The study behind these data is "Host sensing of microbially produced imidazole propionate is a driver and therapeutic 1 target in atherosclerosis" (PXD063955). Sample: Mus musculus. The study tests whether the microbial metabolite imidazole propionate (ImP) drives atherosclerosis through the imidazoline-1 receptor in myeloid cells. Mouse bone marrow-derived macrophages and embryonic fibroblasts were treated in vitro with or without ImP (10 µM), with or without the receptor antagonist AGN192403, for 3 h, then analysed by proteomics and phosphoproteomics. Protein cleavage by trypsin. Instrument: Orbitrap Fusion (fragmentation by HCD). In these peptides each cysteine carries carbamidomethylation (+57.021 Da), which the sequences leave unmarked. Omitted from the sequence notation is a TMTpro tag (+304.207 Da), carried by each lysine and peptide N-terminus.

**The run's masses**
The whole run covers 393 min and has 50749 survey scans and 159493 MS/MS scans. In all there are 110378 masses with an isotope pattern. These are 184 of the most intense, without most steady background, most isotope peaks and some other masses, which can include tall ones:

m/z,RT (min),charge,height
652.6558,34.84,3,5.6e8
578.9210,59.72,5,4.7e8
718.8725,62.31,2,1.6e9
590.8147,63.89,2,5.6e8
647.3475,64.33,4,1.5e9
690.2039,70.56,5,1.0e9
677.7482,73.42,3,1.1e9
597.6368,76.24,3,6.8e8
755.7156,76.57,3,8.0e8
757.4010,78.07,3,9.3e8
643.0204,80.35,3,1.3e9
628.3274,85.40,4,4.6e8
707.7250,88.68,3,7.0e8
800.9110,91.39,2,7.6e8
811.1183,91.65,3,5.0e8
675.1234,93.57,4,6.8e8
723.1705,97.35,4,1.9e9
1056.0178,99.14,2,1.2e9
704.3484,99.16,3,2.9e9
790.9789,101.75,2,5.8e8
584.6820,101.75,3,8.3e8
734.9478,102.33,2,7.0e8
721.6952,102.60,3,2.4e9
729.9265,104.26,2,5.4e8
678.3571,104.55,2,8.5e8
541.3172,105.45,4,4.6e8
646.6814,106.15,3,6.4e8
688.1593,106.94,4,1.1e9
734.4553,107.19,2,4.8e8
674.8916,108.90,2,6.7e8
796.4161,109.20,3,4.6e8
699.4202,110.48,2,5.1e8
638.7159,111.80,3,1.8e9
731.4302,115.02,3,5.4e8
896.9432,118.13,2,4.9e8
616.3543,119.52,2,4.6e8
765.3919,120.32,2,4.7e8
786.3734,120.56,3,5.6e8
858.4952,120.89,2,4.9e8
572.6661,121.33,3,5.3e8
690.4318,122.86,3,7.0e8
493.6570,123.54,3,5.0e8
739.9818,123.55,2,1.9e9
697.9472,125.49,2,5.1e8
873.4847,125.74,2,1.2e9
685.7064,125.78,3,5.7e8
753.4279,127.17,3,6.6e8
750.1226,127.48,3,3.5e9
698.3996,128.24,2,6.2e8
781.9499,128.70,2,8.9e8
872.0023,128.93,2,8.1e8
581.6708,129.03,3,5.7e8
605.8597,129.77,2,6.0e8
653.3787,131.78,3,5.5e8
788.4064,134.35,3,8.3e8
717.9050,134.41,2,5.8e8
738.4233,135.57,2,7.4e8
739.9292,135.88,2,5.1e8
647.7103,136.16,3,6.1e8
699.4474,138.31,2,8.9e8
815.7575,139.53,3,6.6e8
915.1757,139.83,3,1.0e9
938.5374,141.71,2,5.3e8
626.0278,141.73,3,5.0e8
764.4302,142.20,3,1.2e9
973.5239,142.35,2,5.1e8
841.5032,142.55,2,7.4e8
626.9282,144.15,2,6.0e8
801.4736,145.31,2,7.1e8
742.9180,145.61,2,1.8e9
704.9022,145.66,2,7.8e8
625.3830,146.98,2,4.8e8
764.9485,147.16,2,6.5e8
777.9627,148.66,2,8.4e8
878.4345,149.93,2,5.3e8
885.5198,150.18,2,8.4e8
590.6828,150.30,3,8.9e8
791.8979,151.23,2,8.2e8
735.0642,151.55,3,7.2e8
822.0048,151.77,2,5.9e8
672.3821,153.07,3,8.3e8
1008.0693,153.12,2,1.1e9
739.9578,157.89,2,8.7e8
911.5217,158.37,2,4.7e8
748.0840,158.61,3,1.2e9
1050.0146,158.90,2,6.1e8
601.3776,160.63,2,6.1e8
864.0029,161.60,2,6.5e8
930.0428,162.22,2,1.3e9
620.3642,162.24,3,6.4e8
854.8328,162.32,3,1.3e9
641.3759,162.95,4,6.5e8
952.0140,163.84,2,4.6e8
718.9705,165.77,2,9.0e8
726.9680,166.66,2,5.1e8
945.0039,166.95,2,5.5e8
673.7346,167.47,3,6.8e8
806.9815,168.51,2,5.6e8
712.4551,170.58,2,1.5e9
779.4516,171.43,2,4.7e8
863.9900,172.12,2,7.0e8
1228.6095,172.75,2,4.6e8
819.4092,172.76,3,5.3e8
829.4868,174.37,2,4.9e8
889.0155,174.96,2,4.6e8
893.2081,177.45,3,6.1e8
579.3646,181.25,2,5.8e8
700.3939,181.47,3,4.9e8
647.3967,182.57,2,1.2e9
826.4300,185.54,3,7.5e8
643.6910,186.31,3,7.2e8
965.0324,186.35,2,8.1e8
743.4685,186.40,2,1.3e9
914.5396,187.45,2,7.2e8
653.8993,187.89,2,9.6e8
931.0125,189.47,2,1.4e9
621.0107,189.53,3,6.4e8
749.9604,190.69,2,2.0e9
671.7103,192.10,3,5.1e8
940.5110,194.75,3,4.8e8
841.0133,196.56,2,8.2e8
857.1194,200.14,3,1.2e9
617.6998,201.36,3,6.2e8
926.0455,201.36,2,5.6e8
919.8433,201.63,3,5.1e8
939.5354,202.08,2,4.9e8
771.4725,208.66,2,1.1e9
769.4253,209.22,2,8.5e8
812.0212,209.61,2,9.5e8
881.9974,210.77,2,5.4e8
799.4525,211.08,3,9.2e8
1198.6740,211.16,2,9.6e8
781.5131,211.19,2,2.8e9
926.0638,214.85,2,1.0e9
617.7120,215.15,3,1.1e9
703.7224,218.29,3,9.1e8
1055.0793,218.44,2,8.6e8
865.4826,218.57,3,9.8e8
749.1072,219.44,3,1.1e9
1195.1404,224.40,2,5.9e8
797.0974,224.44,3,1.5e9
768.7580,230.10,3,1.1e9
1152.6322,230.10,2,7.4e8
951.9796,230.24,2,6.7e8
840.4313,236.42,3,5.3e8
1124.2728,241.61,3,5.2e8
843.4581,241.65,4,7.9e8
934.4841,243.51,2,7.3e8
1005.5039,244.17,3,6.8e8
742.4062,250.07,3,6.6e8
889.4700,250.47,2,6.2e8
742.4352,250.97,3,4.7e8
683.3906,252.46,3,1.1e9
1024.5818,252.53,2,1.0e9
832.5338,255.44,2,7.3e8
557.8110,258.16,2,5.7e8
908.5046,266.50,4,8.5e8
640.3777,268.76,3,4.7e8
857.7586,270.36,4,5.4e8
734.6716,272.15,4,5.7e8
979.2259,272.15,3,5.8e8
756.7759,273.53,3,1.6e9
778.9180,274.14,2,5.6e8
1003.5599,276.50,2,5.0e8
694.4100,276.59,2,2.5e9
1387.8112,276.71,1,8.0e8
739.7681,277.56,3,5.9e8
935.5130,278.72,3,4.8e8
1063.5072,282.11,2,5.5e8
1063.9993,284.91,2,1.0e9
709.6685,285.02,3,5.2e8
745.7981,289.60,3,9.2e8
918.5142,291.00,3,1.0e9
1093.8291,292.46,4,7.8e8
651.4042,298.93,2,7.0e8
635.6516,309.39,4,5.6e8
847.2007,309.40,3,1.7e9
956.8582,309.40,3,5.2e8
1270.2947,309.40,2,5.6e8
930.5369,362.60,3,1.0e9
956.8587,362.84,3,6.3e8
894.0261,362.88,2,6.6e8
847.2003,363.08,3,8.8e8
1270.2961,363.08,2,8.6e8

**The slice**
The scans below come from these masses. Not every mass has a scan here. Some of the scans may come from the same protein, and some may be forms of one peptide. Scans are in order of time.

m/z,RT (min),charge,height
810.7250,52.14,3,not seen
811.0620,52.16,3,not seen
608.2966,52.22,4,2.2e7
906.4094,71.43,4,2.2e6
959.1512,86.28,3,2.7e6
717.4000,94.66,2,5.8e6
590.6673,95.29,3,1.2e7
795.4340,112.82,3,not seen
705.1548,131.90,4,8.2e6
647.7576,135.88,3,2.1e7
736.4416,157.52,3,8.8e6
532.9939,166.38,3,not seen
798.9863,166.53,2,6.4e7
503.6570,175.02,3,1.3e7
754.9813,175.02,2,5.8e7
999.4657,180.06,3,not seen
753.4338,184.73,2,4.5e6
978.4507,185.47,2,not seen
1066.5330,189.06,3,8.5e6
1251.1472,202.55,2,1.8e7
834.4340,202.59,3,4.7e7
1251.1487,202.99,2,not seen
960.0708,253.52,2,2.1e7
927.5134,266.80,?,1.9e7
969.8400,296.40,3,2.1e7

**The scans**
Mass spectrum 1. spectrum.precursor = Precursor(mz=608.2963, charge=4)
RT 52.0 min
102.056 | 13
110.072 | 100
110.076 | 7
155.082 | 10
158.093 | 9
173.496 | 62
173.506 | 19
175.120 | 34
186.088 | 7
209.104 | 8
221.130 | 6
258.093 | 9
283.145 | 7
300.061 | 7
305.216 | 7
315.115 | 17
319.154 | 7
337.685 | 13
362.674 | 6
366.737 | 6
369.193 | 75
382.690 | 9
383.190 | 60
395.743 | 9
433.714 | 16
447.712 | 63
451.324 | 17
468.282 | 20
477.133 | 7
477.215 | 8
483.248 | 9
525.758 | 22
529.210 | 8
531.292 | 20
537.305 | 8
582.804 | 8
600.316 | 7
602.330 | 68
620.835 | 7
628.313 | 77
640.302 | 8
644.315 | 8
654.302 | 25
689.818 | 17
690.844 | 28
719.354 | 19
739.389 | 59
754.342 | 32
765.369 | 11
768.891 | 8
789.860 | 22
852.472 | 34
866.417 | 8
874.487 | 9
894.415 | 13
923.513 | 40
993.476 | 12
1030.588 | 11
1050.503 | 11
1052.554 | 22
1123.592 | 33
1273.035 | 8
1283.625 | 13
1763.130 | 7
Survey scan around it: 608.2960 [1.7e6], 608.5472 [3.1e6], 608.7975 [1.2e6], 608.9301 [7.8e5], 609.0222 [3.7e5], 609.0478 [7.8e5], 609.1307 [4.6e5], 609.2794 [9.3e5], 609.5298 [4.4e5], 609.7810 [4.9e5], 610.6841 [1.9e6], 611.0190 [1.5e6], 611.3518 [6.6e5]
Fragment matches: Imm-E = 102.056 | Imm-H = 110.072 | GP internal = 155.082 | y_1-NH3+ = 158.093 | y_1+ = 175.120 | HA internal = 209.104 | PC internal = 258.093 | intact tag = 305.216 | GPC internal = 315.115 | b_3++ = 383.190 | b_4++ = 447.712 | b_1+ = 468.282 | b_6++ = 525.758 | PCAEA internal = 529.210 | y_4+ = 531.292 | a_2+ = 600.316 | y_5+ = 602.330 | b_2+ = 628.313 | b_8++ = 654.302 | b_9++ = 689.818 | y_12++ = 690.844 | y_13++ = 719.354 | y_6+ = 739.389 | b_10++ = 754.342 | b_3+ = 765.369 | y_14++ = 768.891 | b_11++ = 789.860 | y_7+ = 852.472 | a_4+ = 866.417 | b_4+ = 894.415 | y_8+ = 923.513 | b_6+ = 1050.503 | y_9+ = 1052.554 | y_10+ = 1123.592 | y_11+ = 1283.625
Sequence: YCHEVGPCAEALHAQVER
Match confidence: 99%
Protein: Myb-binding protein 1A (Mybbp1a, Q7TPV4)

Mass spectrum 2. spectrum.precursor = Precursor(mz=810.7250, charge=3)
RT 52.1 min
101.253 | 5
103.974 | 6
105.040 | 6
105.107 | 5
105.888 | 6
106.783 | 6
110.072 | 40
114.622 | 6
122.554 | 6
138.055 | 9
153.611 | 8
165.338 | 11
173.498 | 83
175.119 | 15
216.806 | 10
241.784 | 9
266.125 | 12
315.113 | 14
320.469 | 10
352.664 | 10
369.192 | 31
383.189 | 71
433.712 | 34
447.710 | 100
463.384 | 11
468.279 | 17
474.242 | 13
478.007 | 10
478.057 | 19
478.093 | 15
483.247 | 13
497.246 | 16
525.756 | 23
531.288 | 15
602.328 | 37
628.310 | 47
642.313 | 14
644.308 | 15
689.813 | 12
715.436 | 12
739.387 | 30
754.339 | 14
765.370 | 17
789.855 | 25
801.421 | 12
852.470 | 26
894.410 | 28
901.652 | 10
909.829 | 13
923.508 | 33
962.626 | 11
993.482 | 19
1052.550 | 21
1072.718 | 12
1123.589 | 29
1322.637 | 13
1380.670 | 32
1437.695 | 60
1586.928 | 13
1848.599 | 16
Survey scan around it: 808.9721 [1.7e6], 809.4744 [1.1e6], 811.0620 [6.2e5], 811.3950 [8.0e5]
Same neutral mass as scan 1, in a different charge state and at about the same time. Recurring here: that scan's y_1+, y_4+, y_5+, y_6+, y_7+, y_8+, y_9+ and y_10+.
Fragment matches: Imm-H = 110.072 | y_1+ = 175.119 | GPC internal = 315.113 | b_3++ = 383.189 | b_4++ = 447.710 | b_1+ = 468.279 | b_5++ = 497.246 | b_6++ = 525.756 | y_4+ = 531.288 | y_5+ = 602.328 | b_2+ = 628.310 | y_11++ = 642.313 | b_9++ = 689.813 | y_6+ = 739.387 | b_10++ = 754.339 | b_3+ = 765.370 | b_11++ = 789.855 | y_7+ = 852.470 | b_4+ = 894.410 | y_8+ = 923.508 | b_5+ = 993.482 | y_9+ = 1052.550 | y_10+ = 1123.589 | y_12+ = 1380.670 | y_13+ = 1437.695
Sequence: YCHEVGPCAEALHAQVER
Match confidence: 99%
Protein: Myb-binding protein 1A (Mybbp1a, Q7TPV4)

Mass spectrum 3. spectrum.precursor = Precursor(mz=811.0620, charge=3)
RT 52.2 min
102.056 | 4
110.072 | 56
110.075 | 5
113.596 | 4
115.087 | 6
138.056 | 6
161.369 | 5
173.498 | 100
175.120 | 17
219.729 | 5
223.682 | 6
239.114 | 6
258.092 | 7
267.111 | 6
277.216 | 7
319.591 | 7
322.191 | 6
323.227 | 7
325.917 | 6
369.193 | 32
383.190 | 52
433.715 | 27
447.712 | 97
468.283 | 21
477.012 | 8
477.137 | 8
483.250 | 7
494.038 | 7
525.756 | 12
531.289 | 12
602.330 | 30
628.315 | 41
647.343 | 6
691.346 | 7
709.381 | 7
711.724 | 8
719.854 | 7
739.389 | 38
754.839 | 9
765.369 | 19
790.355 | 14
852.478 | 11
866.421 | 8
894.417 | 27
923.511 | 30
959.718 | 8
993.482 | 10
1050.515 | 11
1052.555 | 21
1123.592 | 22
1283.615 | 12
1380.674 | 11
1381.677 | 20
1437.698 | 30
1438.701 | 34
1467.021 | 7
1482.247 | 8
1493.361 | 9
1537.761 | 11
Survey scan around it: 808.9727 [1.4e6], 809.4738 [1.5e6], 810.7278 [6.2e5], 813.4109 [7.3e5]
Fragment matches: Imm-E = 102.056 | Imm-H = 110.072 | y_1+ = 175.120 | HE-CO internal = 239.114 | PC internal = 258.092 | HE internal = 267.111 | ALH internal = 322.191 | b_3++ = 383.190 | b_4++ = 447.712 | b_1+ = 468.283 | b_6++ = 525.756 | y_4+ = 531.289 | y_5+ = 602.330 | b_2+ = 628.315 | y_6+ = 739.389 | b_3+ = 765.369 | y_7+ = 852.478 | a_4+ = 866.421 | b_4+ = 894.417 | y_8+ = 923.511 | b_5+ = 993.482 | b_6+ = 1050.515 | y_9+ = 1052.555 | y_10+ = 1123.592 | y_11+ = 1283.615 | y_12+ = 1380.674 | y_12+ M+1 = 1381.677 | y_13+ = 1437.698 | y_13+ M+1 = 1438.701
Sequence: YCHEVGPCAEALHAQVER as its M+1 isotope
Match confidence: 99%
Protein: Myb-binding protein 1A (Mybbp1a, Q7TPV4)

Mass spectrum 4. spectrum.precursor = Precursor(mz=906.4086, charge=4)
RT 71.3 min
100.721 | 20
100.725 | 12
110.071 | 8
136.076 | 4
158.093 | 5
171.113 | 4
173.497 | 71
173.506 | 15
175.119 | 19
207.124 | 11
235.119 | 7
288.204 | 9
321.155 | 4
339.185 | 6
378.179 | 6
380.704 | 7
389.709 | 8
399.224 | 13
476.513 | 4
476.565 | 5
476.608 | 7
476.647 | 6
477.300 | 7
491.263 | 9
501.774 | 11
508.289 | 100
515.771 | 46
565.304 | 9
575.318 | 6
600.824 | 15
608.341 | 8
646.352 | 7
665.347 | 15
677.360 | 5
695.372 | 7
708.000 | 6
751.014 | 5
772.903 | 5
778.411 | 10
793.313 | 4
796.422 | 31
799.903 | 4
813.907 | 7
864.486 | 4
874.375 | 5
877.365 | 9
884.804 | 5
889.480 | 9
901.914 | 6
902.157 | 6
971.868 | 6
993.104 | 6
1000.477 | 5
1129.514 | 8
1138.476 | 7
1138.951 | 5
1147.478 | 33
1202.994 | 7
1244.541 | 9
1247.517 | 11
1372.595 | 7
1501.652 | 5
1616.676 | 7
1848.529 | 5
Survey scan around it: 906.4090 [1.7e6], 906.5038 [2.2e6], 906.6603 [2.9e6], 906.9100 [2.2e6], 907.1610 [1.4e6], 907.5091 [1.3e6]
Fragment matches: none
Sequence: not identified

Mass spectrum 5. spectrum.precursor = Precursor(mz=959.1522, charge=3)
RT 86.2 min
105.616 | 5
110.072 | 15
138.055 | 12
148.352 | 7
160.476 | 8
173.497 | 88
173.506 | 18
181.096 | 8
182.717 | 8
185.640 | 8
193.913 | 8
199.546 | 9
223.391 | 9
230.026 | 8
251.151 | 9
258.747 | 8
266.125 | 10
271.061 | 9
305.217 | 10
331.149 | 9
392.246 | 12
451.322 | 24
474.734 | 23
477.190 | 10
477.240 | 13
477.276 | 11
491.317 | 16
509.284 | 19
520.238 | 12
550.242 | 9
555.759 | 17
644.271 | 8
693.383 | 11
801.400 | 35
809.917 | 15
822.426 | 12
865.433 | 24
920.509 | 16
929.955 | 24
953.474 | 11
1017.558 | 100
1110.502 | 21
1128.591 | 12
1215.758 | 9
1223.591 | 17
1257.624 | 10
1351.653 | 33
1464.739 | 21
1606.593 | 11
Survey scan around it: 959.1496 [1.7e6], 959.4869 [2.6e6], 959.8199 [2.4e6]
Fragment matches: Imm-H = 110.072 | IH internal = 251.151 | HQ internal = 266.125 | intact tag = 305.217 | b_1+ = 392.246 | y_1+ = 451.322 | b_2+ = 491.317 | y_6++ = 509.284 | b_4+ = 693.383 | b_12++ = 801.400 | b_5+ = 822.426 | b_13++ = 865.433 | y_5+ = 920.509 | b_14++ = 929.955 | parent-NH3+++ = 953.474 | y_6+ = 1017.558 | b_8+ = 1110.502 | y_7-H2O+ = 1128.591 | b_9+ = 1223.591 | y_8-NH3+ = 1257.624 | b_10+ = 1351.653 | b_11+ = 1464.739
Sequence: SVSDECGALQIHQEPPNEEK
Match confidence: 99%
Protein: Probable ATP-dependent RNA helicase DDX52 (Ddx52, Q8K301)

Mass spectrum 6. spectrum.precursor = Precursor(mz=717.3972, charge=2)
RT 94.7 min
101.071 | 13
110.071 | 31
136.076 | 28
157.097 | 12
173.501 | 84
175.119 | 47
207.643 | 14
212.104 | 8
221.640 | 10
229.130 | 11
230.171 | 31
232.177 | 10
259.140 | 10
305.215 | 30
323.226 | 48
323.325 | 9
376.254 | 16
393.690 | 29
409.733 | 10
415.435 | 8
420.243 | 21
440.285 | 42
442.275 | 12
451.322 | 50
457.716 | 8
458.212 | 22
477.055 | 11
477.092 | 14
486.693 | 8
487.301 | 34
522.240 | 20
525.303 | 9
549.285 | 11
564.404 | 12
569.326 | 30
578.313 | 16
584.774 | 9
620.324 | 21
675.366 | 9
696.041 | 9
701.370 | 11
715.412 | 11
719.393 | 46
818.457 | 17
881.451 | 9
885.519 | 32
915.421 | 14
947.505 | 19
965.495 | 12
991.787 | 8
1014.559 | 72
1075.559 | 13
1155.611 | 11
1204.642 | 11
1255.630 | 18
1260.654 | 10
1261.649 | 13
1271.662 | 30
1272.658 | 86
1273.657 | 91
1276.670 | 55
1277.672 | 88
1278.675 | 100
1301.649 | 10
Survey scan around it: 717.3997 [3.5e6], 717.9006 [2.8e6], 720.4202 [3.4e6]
Fragment matches: Imm-Q = 101.071 | y_1+ = 175.119 | y_2-NH3+ = 229.130 | intact tag = 305.215 | b_1+ = 420.243 | y_4+ = 487.301 | b_2+ = 549.285 | b_3+ = 620.324 | y_6+ = 715.412 | b_4+ = 719.393 | b_5+ = 818.457 | y_8+ = 885.519 | b_6+ = 947.505 | y_9+ = 1014.559 | b_7+ = 1075.559
Sequence: DEAVVEQIAR
Match confidence: 99%
Protein: Myb-binding protein 1A (Mybbp1a, Q7TPV4)

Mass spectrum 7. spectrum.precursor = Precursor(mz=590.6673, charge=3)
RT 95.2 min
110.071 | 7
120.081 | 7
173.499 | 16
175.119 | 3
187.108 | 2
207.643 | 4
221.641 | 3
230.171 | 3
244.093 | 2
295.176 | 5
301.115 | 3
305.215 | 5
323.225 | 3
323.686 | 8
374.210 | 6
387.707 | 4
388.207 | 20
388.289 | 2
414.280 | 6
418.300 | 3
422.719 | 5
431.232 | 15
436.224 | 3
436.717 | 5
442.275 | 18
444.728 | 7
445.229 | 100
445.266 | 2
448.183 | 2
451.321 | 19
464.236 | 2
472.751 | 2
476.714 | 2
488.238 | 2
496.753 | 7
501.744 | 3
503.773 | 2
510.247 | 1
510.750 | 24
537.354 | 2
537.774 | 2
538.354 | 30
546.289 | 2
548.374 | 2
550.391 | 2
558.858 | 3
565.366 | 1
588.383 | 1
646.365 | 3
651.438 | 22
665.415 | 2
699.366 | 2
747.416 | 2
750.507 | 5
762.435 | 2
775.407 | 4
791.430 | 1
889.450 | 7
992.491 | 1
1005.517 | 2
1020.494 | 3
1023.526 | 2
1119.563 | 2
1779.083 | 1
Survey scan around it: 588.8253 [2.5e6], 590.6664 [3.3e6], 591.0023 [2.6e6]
Fragment matches: Imm-H = 110.071 | Imm-F = 120.081 | b_1++ = 221.641 | EN internal = 244.093 | b_2++ = 295.176 | GEN internal = 301.115 | intact tag = 305.215 | b_3++ = 323.686 | b_4++ = 388.207 | a_1+ = 414.280 | MVIS internal = 431.232 | b_5-H2O++ = 436.224 | b_5-NH3++ = 436.717 | b_1+ = 442.275 | b_5++ = 445.229 | FGEN internal = 448.183 | y_1+ = 451.321 | b_6-H2O++ = 501.744 | b_6++ = 510.750 | y_2+ = 538.354 | b_3+ = 646.365 | y_3+ = 651.438 | a_4+ = 747.416 | y_4+ = 750.507 | b_4+ = 775.407 | b_5+ = 889.450 | a_6+ = 992.491 | b_6+ = 1020.494 | b_7+ = 1119.563
Sequence: HFGENMVISK
Match confidence: 99%
Protein: Myb-binding protein 1A (Mybbp1a, Q7TPV4)

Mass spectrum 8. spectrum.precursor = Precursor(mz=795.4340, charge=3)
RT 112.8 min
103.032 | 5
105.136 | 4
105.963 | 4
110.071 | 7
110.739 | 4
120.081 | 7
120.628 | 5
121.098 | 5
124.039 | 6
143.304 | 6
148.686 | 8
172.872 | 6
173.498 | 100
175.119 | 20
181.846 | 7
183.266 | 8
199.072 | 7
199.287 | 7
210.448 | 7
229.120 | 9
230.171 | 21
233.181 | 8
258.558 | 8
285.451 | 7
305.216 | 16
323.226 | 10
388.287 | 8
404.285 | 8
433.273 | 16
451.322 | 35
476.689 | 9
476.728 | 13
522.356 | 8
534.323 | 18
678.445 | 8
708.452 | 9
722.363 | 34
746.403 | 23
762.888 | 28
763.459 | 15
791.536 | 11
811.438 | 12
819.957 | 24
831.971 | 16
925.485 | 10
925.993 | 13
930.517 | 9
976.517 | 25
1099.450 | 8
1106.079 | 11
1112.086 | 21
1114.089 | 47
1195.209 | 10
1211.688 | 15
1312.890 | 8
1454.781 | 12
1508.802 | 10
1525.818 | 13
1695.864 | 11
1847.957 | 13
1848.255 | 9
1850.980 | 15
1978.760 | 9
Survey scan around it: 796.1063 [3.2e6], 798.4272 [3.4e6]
Fragment matches: y_1+ = 175.119 | intact tag = 305.216 | b_1+ = 433.273 | b_2+ = 534.323 | y_5+ = 722.363 | b_4+ = 746.403 | y_11-NH3++ = 811.438 | y_11++ = 819.957 | b_10++ = 831.971 | y_13++ = 925.993 | b_6+ = 930.517 | y_14++ = 976.517 | y_7+ = 1211.688 | y_9+ = 1454.781 | y_10-NH3+ = 1508.802 | y_10+ = 1525.818 | y_13+ = 1850.980
Sequence: QTPDLAENGKPWTYR
Match confidence: 99%
Protein: Myb-binding protein 1A (Mybbp1a, Q7TPV4)

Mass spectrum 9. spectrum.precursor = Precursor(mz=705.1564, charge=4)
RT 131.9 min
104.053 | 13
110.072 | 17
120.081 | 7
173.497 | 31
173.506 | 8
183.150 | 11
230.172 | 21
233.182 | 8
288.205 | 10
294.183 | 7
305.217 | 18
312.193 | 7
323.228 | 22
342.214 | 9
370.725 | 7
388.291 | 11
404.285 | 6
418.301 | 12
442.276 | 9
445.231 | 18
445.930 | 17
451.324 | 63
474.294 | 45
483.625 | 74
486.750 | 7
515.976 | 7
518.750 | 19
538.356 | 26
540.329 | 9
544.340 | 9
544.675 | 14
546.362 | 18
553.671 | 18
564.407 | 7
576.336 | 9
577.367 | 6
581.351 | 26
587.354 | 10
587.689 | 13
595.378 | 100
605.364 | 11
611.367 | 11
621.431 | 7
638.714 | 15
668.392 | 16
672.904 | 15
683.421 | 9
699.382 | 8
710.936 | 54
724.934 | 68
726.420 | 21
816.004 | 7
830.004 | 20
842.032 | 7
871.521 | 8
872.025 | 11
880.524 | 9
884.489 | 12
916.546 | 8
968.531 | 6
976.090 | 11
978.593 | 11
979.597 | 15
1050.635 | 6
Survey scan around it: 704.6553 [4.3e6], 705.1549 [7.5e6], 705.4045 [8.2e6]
Relative to scan 7, the neutral mass is about 1047.62 Da heavier. Recurring here: scan 7's b_1+, b_5++ and y_1+.
Fragment matches: Imm-M = 104.053 | Imm-H = 110.072 | Imm-F = 120.081 | intact tag = 305.217 | b_1+ = 442.276 | b_5++ = 445.231 | y_1+ = 451.324 | b_6++ = 518.750 | y_9++ = 842.032 | b_10++ = 884.489 | y_6+ = 1050.635
Sequence: HFGENM[Oxidation]VISKPQNLFK
Match confidence: 90%
Protein: Myb-binding protein 1A (Mybbp1a, Q7TPV4)

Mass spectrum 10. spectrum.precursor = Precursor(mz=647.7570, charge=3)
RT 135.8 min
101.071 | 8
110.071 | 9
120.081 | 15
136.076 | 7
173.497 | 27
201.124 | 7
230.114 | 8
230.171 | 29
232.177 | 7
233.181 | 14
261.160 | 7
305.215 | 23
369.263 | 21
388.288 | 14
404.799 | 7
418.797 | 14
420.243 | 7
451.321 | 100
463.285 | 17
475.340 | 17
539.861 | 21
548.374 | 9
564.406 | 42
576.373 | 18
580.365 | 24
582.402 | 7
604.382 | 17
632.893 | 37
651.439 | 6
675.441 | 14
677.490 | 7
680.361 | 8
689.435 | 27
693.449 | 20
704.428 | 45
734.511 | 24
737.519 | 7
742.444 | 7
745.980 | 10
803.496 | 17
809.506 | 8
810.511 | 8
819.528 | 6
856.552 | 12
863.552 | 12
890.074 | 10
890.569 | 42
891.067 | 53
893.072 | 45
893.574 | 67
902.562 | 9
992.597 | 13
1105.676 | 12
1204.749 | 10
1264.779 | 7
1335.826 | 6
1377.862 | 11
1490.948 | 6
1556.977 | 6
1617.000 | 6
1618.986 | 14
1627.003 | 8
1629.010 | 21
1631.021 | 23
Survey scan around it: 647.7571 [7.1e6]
Fragment matches: intact tag = 305.215 | b_1++ = 369.263 | b_2++ = 418.797 | y_1+ = 451.321 | b_3++ = 475.340 | b_4++ = 539.861 | y_2+ = 564.406 | b_5++ = 604.382 | b_6++ = 632.893 | y_3+ = 677.490 | b_7++ = 689.435 | y_4+ = 734.511 | b_1+ = 737.519 | b_8++ = 745.980 | y_5+ = 863.552 | y_6+ = 992.597 | y_7+ = 1105.676 | y_8+ = 1204.749 | b_6+ = 1264.779 | b_7+ = 1377.862 | b_8+ = 1490.948
Sequence: KVLEEGLLK
Match confidence: 99%
Protein: Myb-binding protein 1A (Mybbp1a, Q7TPV4)
Likely co-fragmented peptide: GTIQVVTQGTSLK/3 at m/z 647.39, with b_2+ = 463.285 | b_3+ = 576.373 | y_3+ = 651.439 | b_4+ = 704.428 | b_5+ = 803.496 | y_5+ = 809.506 | b_6+ = 902.562

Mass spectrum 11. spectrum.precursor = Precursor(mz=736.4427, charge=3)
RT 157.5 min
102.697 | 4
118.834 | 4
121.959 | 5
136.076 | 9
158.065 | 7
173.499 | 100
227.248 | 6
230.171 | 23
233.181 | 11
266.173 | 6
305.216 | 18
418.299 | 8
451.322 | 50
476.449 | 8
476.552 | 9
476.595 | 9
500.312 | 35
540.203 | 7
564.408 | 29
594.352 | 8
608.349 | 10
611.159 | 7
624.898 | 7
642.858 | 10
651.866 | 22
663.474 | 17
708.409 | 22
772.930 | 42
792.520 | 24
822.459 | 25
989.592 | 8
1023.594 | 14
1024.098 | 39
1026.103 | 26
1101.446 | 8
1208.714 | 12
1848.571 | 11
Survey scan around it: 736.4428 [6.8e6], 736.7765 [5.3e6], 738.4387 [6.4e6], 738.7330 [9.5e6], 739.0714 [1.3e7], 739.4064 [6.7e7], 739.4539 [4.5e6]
Fragment matches: intact tag = 305.216 | y_1+ = 451.322 | b_3++ = 500.312 | y_2+ = 564.408 | b_5++ = 608.349 | b_6-H2O++ = 642.858 | b_6++ = 651.866 | y_3+ = 663.474 | b_7++ = 708.409 | b_8++ = 772.930 | y_4+ = 792.520 | b_9++ = 822.459 | y_8+ = 1208.714
Sequence: KFDSESLEVLK
Match confidence: 99%
Protein: Probable ATP-dependent RNA helicase DDX52 (Ddx52, Q8K301)

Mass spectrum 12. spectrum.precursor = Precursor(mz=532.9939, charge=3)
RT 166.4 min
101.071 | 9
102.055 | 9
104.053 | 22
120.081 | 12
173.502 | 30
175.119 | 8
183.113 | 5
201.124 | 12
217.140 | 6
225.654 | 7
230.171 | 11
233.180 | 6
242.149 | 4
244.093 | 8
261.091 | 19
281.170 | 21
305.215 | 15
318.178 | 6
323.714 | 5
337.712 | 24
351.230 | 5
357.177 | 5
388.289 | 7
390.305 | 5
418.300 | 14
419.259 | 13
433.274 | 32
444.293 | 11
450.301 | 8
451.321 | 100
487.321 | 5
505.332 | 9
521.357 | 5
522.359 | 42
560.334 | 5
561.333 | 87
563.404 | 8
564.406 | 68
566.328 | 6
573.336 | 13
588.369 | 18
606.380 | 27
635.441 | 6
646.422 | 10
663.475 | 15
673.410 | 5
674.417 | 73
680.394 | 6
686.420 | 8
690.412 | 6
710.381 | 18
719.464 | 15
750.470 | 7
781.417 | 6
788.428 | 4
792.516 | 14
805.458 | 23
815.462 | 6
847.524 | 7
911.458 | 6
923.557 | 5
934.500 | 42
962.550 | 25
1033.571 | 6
Fragment matches: Imm-Q = 101.071 | Imm-E = 102.055 | Imm-M = 104.053 | QL internal = 242.149 | ME internal = 261.091 | intact tag = 305.215 | b_1+ = 433.274 | y_1+ = 451.321 | b_2+ = 561.333 | y_2+ = 564.406 | a_3+ = 646.422 | y_3+ = 663.475 | b_3+ = 674.417 | b_4-NH3+ = 788.428 | y_4+ = 792.516 | b_4+ = 805.458 | y_5+ = 923.557 | b_5+ = 934.500 | b_6+ = 1033.571
Sequence: QQLMEVLK
Match confidence: 99%
Protein: Myb-binding protein 1A (Mybbp1a, Q7TPV4)

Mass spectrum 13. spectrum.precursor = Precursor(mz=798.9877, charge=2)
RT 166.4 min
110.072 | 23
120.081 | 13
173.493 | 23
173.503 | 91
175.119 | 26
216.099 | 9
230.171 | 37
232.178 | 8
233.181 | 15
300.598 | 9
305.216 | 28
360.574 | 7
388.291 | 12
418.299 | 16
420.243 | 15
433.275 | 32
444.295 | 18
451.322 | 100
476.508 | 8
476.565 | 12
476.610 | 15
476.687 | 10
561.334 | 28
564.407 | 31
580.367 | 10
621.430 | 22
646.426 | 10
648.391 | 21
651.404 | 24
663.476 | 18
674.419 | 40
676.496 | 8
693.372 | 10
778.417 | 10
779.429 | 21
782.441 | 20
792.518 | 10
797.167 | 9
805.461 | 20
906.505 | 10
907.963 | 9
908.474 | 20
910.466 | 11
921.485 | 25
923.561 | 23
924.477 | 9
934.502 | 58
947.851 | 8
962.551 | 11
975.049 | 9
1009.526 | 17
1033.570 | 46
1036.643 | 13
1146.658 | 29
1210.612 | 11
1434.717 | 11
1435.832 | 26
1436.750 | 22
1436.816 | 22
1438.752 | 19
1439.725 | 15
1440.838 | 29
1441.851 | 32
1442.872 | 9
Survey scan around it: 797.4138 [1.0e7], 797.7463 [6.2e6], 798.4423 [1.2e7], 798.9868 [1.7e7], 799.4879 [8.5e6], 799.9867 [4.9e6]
Same neutral mass as scan 12, in a different charge state and at about the same time. Shared peaks include that scan's b_4+, b_5+, b_6+, y_1+, y_2+, y_3+, y_4+ and y_5+.
Fragment matches: intact tag = 305.216 | b_1+ = 433.275 | y_1+ = 451.322 | b_2+ = 561.334 | y_2+ = 564.407 | a_3+ = 646.426 | y_3+ = 663.476 | b_3+ = 674.419 | y_4+ = 792.518 | b_4+ = 805.461 | a_5+ = 906.505 | y_5+ = 923.561 | b_5+ = 934.502 | b_6+ = 1033.570 | y_6+ = 1036.643 | b_7+ = 1146.658
Sequence: QQLMEVLK
Match confidence: 99%
Protein: Myb-binding protein 1A (Mybbp1a, Q7TPV4)

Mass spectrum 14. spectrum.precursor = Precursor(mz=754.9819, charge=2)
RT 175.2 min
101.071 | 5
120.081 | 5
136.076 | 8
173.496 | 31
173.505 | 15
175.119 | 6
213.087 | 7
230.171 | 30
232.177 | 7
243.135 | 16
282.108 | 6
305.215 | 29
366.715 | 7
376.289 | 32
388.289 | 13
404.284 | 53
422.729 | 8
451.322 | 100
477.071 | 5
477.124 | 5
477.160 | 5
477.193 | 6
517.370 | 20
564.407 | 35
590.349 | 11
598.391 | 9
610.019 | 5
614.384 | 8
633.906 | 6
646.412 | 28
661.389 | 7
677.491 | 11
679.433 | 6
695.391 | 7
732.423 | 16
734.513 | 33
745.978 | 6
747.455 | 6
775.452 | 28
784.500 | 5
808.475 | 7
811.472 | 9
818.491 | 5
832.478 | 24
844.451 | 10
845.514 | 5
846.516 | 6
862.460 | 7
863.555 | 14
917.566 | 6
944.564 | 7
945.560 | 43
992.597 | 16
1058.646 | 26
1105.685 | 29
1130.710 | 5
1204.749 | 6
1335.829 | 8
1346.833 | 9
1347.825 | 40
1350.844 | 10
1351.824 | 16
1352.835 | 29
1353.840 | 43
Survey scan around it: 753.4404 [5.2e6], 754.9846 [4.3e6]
Against scan 10, the neutral mass is about 432.30 Da lighter. Shared peaks include that scan's y_1+, y_2+, y_3+, y_4+, y_5+, y_6+ and y_7+. Shifted by that mass: scan 10's b_6+ to 832.478 (b_5+ here), b_7+ to 945.560 (b_6+ here), b_8+ to 1058.646 (b_7+ here).
Fragment matches: LE internal = 243.135 | intact tag = 305.215 | a_1+ = 376.289 | b_1+ = 404.284 | y_1+ = 451.322 | b_2+ = 517.370 | y_2+ = 564.407 | b_3+ = 646.412 | y_3+ = 677.491 | y_4+ = 734.513 | parent-H2O++ = 745.978 | a_4+ = 747.455 | b_4+ = 775.452 | b_5+ = 832.478 | y_5+ = 863.555 | a_6+ = 917.566 | b_6+ = 945.560 | y_6+ = 992.597 | b_7+ = 1058.646 | y_7+ = 1105.685
Sequence: VLEEGLLK
Match confidence: 99%
Protein: Myb-binding protein 1A (Mybbp1a, Q7TPV4)

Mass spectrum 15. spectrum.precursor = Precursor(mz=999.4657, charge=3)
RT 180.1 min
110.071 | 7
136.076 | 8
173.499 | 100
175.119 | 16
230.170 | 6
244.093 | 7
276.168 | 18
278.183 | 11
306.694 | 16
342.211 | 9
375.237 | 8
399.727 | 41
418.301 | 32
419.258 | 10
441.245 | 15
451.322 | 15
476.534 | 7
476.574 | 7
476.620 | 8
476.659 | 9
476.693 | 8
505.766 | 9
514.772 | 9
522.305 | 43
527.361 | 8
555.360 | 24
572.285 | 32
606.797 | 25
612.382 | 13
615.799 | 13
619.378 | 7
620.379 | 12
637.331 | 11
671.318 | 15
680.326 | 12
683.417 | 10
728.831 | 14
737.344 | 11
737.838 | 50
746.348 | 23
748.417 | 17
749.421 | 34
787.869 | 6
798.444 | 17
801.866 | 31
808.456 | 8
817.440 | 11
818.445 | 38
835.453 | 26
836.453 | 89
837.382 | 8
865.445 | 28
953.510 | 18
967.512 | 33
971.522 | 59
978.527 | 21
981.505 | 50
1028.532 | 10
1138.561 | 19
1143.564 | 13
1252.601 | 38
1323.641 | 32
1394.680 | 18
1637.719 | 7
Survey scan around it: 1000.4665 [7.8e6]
Fragment matches: Imm-H = 110.071 | y_1+ = 175.119 | DQ internal = 244.093 | y_2+ = 276.168 | b_2++ = 278.183 | b_3++ = 306.694 | b_4++ = 342.211 | y_3+ = 375.237 | b_5++ = 399.727 | b_1+ = 418.301 | b_6-H2O++ = 441.245 | b_7-H2O++ = 505.766 | b_7++ = 514.772 | y_4+ = 522.305 | a_2+ = 527.361 | b_2+ = 555.360 | b_8++ = 572.285 | b_9-H2O++ = 606.797 | b_3+ = 612.382 | b_9++ = 615.799 | y_5+ = 637.331 | b_10-H2O++ = 671.318 | b_10++ = 680.326 | b_4+ = 683.417 | b_11-H2O++ = 728.831 | b_11++ = 737.838 | b_5+ = 798.444 | b_12++ = 801.866 | b_13++ = 837.382 | y_7+ = 865.445 | y_8+ = 978.527 | b_7+ = 1028.532 | y_9+ = 1138.561 | b_8+ = 1143.564 | y_10+ = 1252.601 | y_11+ = 1323.641 | y_12+ = 1394.680
Sequence: LHGADTEDSEDQAANCLDLDFVTR
Match confidence: 99%
Protein: Myb-binding protein 1A (Mybbp1a, Q7TPV4)

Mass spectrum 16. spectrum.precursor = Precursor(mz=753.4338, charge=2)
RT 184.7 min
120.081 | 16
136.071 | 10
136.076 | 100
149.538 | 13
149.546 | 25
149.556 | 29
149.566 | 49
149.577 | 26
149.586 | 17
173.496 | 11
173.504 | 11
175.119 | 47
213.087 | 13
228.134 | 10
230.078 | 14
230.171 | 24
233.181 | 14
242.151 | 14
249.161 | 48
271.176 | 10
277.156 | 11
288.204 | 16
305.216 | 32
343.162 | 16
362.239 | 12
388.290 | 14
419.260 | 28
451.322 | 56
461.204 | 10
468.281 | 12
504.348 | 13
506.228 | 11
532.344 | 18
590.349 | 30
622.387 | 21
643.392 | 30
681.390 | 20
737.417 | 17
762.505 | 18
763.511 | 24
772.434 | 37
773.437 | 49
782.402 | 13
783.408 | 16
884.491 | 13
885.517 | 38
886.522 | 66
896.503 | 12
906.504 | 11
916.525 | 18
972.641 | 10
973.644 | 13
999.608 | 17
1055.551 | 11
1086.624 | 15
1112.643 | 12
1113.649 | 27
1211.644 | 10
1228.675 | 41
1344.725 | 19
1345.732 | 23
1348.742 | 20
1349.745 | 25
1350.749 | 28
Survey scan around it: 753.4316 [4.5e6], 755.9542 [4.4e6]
Fragment matches: Imm-F = 120.081 | intact tag = 305.216 | b_1+ = 362.239 | y_1+ = 451.322 | b_3+ = 590.349 | y_3+ = 622.387 | b_4+ = 737.417 | b_5+ = 884.491 | y_5+ = 916.525 | b_7+ = 1055.551
Sequence: GLDFFGNK
Match confidence: 90%
Protein: Probable ATP-dependent RNA helicase DDX52 (Ddx52, Q8K301)

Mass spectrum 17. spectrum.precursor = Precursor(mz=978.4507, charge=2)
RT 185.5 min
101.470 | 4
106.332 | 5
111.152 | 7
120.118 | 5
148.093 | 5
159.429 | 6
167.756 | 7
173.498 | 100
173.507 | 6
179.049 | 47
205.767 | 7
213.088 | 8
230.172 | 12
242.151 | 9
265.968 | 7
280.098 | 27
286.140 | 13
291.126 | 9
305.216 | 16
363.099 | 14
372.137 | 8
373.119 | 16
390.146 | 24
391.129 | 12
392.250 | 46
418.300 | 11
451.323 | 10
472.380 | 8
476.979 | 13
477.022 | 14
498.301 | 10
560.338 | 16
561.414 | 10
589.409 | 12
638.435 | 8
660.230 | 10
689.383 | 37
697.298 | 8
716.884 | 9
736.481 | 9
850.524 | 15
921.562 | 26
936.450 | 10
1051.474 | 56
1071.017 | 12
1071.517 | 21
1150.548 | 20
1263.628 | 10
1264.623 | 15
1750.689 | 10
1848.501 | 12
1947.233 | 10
Fragment matches: y_1+ = 179.049 | y_2+ = 280.098 | LGD internal = 286.140 | intact tag = 305.216 | SCD internal = 363.099 | y_3-H2O+ = 390.146 | y_3-NH3+ = 391.129 | b_1+ = 392.250 | b_3+ = 560.338 | PAESCD internal = 660.230 | b_4+ = 689.383 | b_6+ = 936.450 | b_7+ = 1051.474 | b_8+ = 1150.548 | b_9+ = 1263.628 | b_9+ M+1 = 1264.623
Sequence: SPAESCDVLGDIQTC
Match confidence: 99%
Protein: Myb-binding protein 1A (Mybbp1a, Q7TPV4)

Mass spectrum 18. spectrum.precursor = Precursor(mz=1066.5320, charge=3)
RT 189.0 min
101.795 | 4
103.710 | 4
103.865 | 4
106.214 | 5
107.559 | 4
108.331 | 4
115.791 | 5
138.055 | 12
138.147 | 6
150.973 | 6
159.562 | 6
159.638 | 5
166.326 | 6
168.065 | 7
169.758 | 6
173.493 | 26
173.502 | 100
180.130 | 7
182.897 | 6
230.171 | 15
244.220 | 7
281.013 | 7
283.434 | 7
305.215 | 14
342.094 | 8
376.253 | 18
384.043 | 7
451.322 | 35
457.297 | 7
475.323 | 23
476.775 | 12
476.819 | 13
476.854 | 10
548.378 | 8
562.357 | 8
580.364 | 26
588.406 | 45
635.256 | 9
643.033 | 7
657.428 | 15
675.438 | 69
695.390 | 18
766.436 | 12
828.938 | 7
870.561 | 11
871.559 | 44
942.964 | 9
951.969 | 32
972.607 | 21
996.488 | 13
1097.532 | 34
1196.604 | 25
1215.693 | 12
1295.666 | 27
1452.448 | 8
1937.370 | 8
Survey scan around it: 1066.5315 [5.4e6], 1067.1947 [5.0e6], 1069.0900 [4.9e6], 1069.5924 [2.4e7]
Fragment matches: intact tag = 305.215 | b_1+ = 376.253 | y_1+ = 451.322 | b_2+ = 475.323 | y_2-H2O+ = 562.357 | y_2+ = 580.364 | b_3+ = 588.406 | b_4-H2O+ = 657.428 | b_4+ = 675.438 | y_3+ = 695.390 | y_4+ = 766.436 | b_6+ = 871.559 | b_7+ = 972.607 | y_6+ = 996.488 | y_7+ = 1097.532 | y_8+ = 1196.604 | b_9+ = 1215.693 | y_9+ = 1295.666
Sequence: AVLSPVTNEDEDDNVVVTDDADEK
Match confidence: 99%
Protein: Myb-binding protein 1A (Mybbp1a, Q7TPV4)

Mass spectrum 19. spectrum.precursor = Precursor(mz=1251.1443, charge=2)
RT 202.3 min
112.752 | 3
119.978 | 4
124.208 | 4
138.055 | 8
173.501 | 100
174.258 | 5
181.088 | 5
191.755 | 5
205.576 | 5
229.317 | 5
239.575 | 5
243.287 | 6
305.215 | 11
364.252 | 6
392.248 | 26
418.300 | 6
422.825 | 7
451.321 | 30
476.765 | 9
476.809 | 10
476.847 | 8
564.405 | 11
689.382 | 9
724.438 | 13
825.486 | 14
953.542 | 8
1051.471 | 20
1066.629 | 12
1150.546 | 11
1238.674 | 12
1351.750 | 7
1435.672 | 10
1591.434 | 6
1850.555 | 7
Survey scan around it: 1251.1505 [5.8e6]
Compared with scan 17, this peptide measures about 545.39 Da heavier. Shared peaks include that scan's b_1+, b_4+, b_7+ and b_8+. Shifted by that mass: that scan's y_1+ to 724.438 (y_3+ here), y_2+ to 825.486 (y_4+ here).
Fragment matches: intact tag = 305.215 | a_1+ = 364.252 | b_1+ = 392.248 | y_1+ = 451.321 | y_2+ = 564.405 | b_4+ = 689.382 | y_3+ = 724.438 | y_4+ = 825.486 | y_5+ = 953.542 | b_7+ = 1051.471 | y_6+ = 1066.629 | b_8+ = 1150.546 | y_8+ = 1238.674 | y_9+ = 1351.750 | b_11+ = 1435.672
Sequence: SPAESCDVLGDIQTCIK
Match confidence: 99%
Protein: Myb-binding protein 1A (Mybbp1a, Q7TPV4)

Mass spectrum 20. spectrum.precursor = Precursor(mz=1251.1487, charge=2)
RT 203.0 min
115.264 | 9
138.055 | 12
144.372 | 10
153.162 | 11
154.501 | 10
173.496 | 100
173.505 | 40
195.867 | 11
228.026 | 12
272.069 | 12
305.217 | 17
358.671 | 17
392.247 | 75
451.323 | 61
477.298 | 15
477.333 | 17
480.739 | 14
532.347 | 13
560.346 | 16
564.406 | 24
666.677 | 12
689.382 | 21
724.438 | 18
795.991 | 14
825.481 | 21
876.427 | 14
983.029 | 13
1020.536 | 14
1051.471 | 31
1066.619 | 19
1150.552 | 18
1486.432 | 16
The same precursor as scan 19. The peaks in common include scan 19's b_4+, b_7+, b_8+, y_1+, y_2+, y_3+, y_4+ and y_6+.
Fragment matches: intact tag = 305.217 | b_1+ = 392.247 | y_1+ = 451.323 | a_3+ = 532.347 | b_3+ = 560.346 | y_2+ = 564.406 | b_4+ = 689.382 | y_3+ = 724.438 | y_4+ = 825.481 | b_7+ = 1051.471 | y_6+ = 1066.619 | b_8+ = 1150.552
Sequence: SPAESCDVLGDIQTCIK
Match confidence: 99%
Protein: Myb-binding protein 1A (Mybbp1a, Q7TPV4)

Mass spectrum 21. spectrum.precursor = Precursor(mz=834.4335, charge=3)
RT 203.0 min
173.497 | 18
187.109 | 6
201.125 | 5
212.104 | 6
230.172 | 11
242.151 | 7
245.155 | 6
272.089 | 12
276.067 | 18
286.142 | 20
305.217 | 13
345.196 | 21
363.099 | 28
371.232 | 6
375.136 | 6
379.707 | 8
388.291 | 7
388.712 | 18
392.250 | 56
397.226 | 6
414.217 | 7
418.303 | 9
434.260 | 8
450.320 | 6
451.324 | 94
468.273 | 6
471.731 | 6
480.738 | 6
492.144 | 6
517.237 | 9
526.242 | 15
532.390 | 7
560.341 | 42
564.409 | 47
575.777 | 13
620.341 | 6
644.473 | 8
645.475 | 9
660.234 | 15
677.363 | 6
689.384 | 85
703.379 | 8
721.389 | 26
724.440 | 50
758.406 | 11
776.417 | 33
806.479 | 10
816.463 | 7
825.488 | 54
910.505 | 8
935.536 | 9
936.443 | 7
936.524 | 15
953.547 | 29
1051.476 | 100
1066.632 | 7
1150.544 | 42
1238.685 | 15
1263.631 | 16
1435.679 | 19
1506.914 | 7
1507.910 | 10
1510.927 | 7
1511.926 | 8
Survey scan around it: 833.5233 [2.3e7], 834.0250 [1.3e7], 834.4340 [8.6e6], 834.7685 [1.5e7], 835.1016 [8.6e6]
The same neutral mass as scan 20, at another charge and at about the same time. The peaks in common include that scan's b_4+, b_7+, b_8+, y_1+, y_2+, y_3+, y_4+ and y_6+.
Fragment matches: IQ internal = 242.151 | CD internal = 276.067 | LGD internal = 286.142 | intact tag = 305.217 | SCD internal = 363.099 | CDV internal = 375.136 | b_1+ = 392.250 | y_1+ = 451.324 | y_5-H2O++ = 468.273 | ESCD internal = 492.144 | b_3+ = 560.341 | y_2+ = 564.409 | PAESCD internal = 660.234 | b_4+ = 689.384 | y_3+ = 724.440 | b_5-H2O+ = 758.406 | b_5+ = 776.417 | y_4+ = 825.488 | y_5-H2O+ = 935.536 | b_6+ = 936.443 | y_5-NH3+ = 936.524 | y_5+ = 953.547 | b_7+ = 1051.476 | y_6+ = 1066.632 | b_8+ = 1150.544 | y_8+ = 1238.685 | b_9+ = 1263.631 | b_11+ = 1435.679
Sequence: SPAESCDVLGDIQTCIK
Match confidence: 99%
Protein: Myb-binding protein 1A (Mybbp1a, Q7TPV4)

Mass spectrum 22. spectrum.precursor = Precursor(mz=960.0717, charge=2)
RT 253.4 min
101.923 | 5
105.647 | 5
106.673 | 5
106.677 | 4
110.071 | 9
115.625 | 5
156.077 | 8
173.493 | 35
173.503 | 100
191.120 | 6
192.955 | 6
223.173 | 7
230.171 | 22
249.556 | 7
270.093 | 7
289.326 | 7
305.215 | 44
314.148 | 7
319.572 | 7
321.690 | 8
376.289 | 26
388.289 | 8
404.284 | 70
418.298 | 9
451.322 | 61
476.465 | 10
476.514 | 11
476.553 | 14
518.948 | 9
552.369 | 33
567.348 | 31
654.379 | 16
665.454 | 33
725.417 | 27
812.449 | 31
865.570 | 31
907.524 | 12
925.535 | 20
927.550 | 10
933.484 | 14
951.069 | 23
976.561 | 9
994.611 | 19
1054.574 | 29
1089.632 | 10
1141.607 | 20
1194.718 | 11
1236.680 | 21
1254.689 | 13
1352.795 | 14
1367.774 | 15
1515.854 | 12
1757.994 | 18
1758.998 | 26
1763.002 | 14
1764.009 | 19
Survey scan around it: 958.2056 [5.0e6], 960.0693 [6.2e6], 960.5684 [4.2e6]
Fragment matches: intact tag = 305.215 | a_1+ = 376.289 | b_1+ = 404.284 | y_1+ = 451.322 | y_2+ = 552.369 | b_2+ = 567.348 | b_3+ = 654.379 | y_3+ = 665.454 | b_4+ = 725.417 | b_5+ = 812.449 | y_5+ = 865.570 | b_6-H2O+ = 907.524 | b_6+ = 925.535 | parent-H2O++ = 951.069 | y_6+ = 994.611 | b_7+ = 1054.574 | b_8+ = 1141.607 | y_8+ = 1194.718 | b_9-H2O+ = 1236.680 | b_9+ = 1254.689 | y_10+ = 1352.795 | b_10+ = 1367.774 | y_11+ = 1515.854
Sequence: VYSASLESLLTK
Match confidence: 99%
Protein: Myb-binding protein 1A (Mybbp1a, Q7TPV4)

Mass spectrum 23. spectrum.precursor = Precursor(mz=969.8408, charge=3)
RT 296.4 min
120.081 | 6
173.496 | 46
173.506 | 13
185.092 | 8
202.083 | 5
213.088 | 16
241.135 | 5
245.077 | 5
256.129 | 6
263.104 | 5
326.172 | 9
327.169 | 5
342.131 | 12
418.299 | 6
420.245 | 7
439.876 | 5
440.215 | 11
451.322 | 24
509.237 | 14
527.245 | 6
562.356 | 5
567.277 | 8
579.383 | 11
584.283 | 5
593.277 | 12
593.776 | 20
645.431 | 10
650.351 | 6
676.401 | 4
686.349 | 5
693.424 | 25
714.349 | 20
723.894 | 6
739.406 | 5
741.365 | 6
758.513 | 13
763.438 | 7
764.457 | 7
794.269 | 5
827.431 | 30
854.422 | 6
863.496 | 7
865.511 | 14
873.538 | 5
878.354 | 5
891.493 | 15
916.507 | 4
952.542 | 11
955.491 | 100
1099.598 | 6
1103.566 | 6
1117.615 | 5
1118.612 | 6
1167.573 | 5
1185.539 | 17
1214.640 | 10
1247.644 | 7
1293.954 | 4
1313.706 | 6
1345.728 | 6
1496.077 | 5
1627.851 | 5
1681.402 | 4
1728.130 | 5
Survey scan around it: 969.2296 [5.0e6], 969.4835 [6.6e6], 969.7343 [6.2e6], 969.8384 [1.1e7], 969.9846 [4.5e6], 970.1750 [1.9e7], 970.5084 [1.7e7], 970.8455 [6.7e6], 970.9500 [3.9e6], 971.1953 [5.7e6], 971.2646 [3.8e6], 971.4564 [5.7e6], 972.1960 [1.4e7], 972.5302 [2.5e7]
Fragment matches: Imm-F = 120.081 | PD-CO internal = 185.092 | NS internal = 202.083 | PD internal = 213.088 | DF internal = 263.104 | PDL internal = 326.172 | b_1+ = 420.245 | PDLN internal = 440.215 | y_1+ = 451.322 | PDLNS internal = 527.245 | y_2-NH3+ = 562.356 | b_2+ = 567.277 | y_2+ = 579.383 | b_3-CH4SO+ = 650.351 | y_3-NH3+ = 676.401 | a_3+ = 686.349 | y_3+ = 693.424 | b_3+ = 714.349 | b_4-CH4SO+ = 763.438 | y_4+ = 764.457 | b_4+ = 827.431 | y_5+ = 865.511 | b_5-CH4SO+ = 891.493 | y_6+ = 952.542 | b_5+ = 955.491 | y_7+ = 1099.598 | b_7-CH4SO+ = 1103.566 | b_7+ = 1167.573 | y_8+ = 1214.640 | y_9+ = 1313.706 | y_12+ = 1627.851
Sequence: DM[Oxidation]FLQPDLNSLVDFSTANQK
Match confidence: 99%
Protein: Myb-binding protein 1A (Mybbp1a, Q7TPV4)

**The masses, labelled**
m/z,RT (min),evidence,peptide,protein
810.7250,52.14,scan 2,YCHEVGPCAEALHAQVER,Mybbp1a
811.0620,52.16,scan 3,YCHEVGPCAEALHAQVER as its M+1 isotope,Mybbp1a
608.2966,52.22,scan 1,YCHEVGPCAEALHAQVER,Mybbp1a
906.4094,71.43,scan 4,unknown,-
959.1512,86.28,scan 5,SVSDECGALQIHQEPPNEEK,Ddx52
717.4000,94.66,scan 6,DEAVVEQIAR,Mybbp1a
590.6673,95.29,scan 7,HFGENMVISK,Mybbp1a
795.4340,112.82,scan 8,QTPDLAENGKPWTYR,Mybbp1a
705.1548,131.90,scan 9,HFGENM[Oxidation]VISKPQNLFK,Mybbp1a
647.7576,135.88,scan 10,KVLEEGLLK,Mybbp1a
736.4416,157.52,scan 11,KFDSESLEVLK,Ddx52
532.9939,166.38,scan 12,QQLMEVLK,Mybbp1a
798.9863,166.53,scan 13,QQLMEVLK,Mybbp1a
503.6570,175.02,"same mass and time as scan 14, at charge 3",VLEEGLLK,Mybbp1a
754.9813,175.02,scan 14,VLEEGLLK,Mybbp1a
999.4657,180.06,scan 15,LHGADTEDSEDQAANCLDLDFVTR,Mybbp1a
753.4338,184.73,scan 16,GLDFFGNK,Ddx52
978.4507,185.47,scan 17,SPAESCDVLGDIQTC,Mybbp1a
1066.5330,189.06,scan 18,AVLSPVTNEDEDDNVVVTDDADEK,Mybbp1a
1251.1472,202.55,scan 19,SPAESCDVLGDIQTCIK,Mybbp1a
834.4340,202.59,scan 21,SPAESCDVLGDIQTCIK,Mybbp1a
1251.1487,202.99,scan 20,SPAESCDVLGDIQTCIK,Mybbp1a
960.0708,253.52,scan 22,VYSASLESLLTK,Mybbp1a
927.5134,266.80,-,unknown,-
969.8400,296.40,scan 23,DM[Oxidation]FLQPDLNSLVDFSTANQK,Mybbp1a

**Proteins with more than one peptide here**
- Scans 1, 2, 3, 6, 7, 8, 9, 10, 12, 13, 14, 15, 17, 18, 19, 20, 21, 22 and 23: 14 peptides of Myb-binding protein 1A (Mybbp1a, Q7TPV4). These scans cover residues 285-293, 330-345, 410-429, 466-475, 528-542, 607-623, 689-712, 757-764, 889-906 and 948-983 of its 1344 residues.
- Scans 5, 11 and 16: 3 peptides of Probable ATP-dependent RNA helicase DDX52 (Ddx52, Q8K301). These scans cover residues 34-52 and 54-73 of its 598 residues.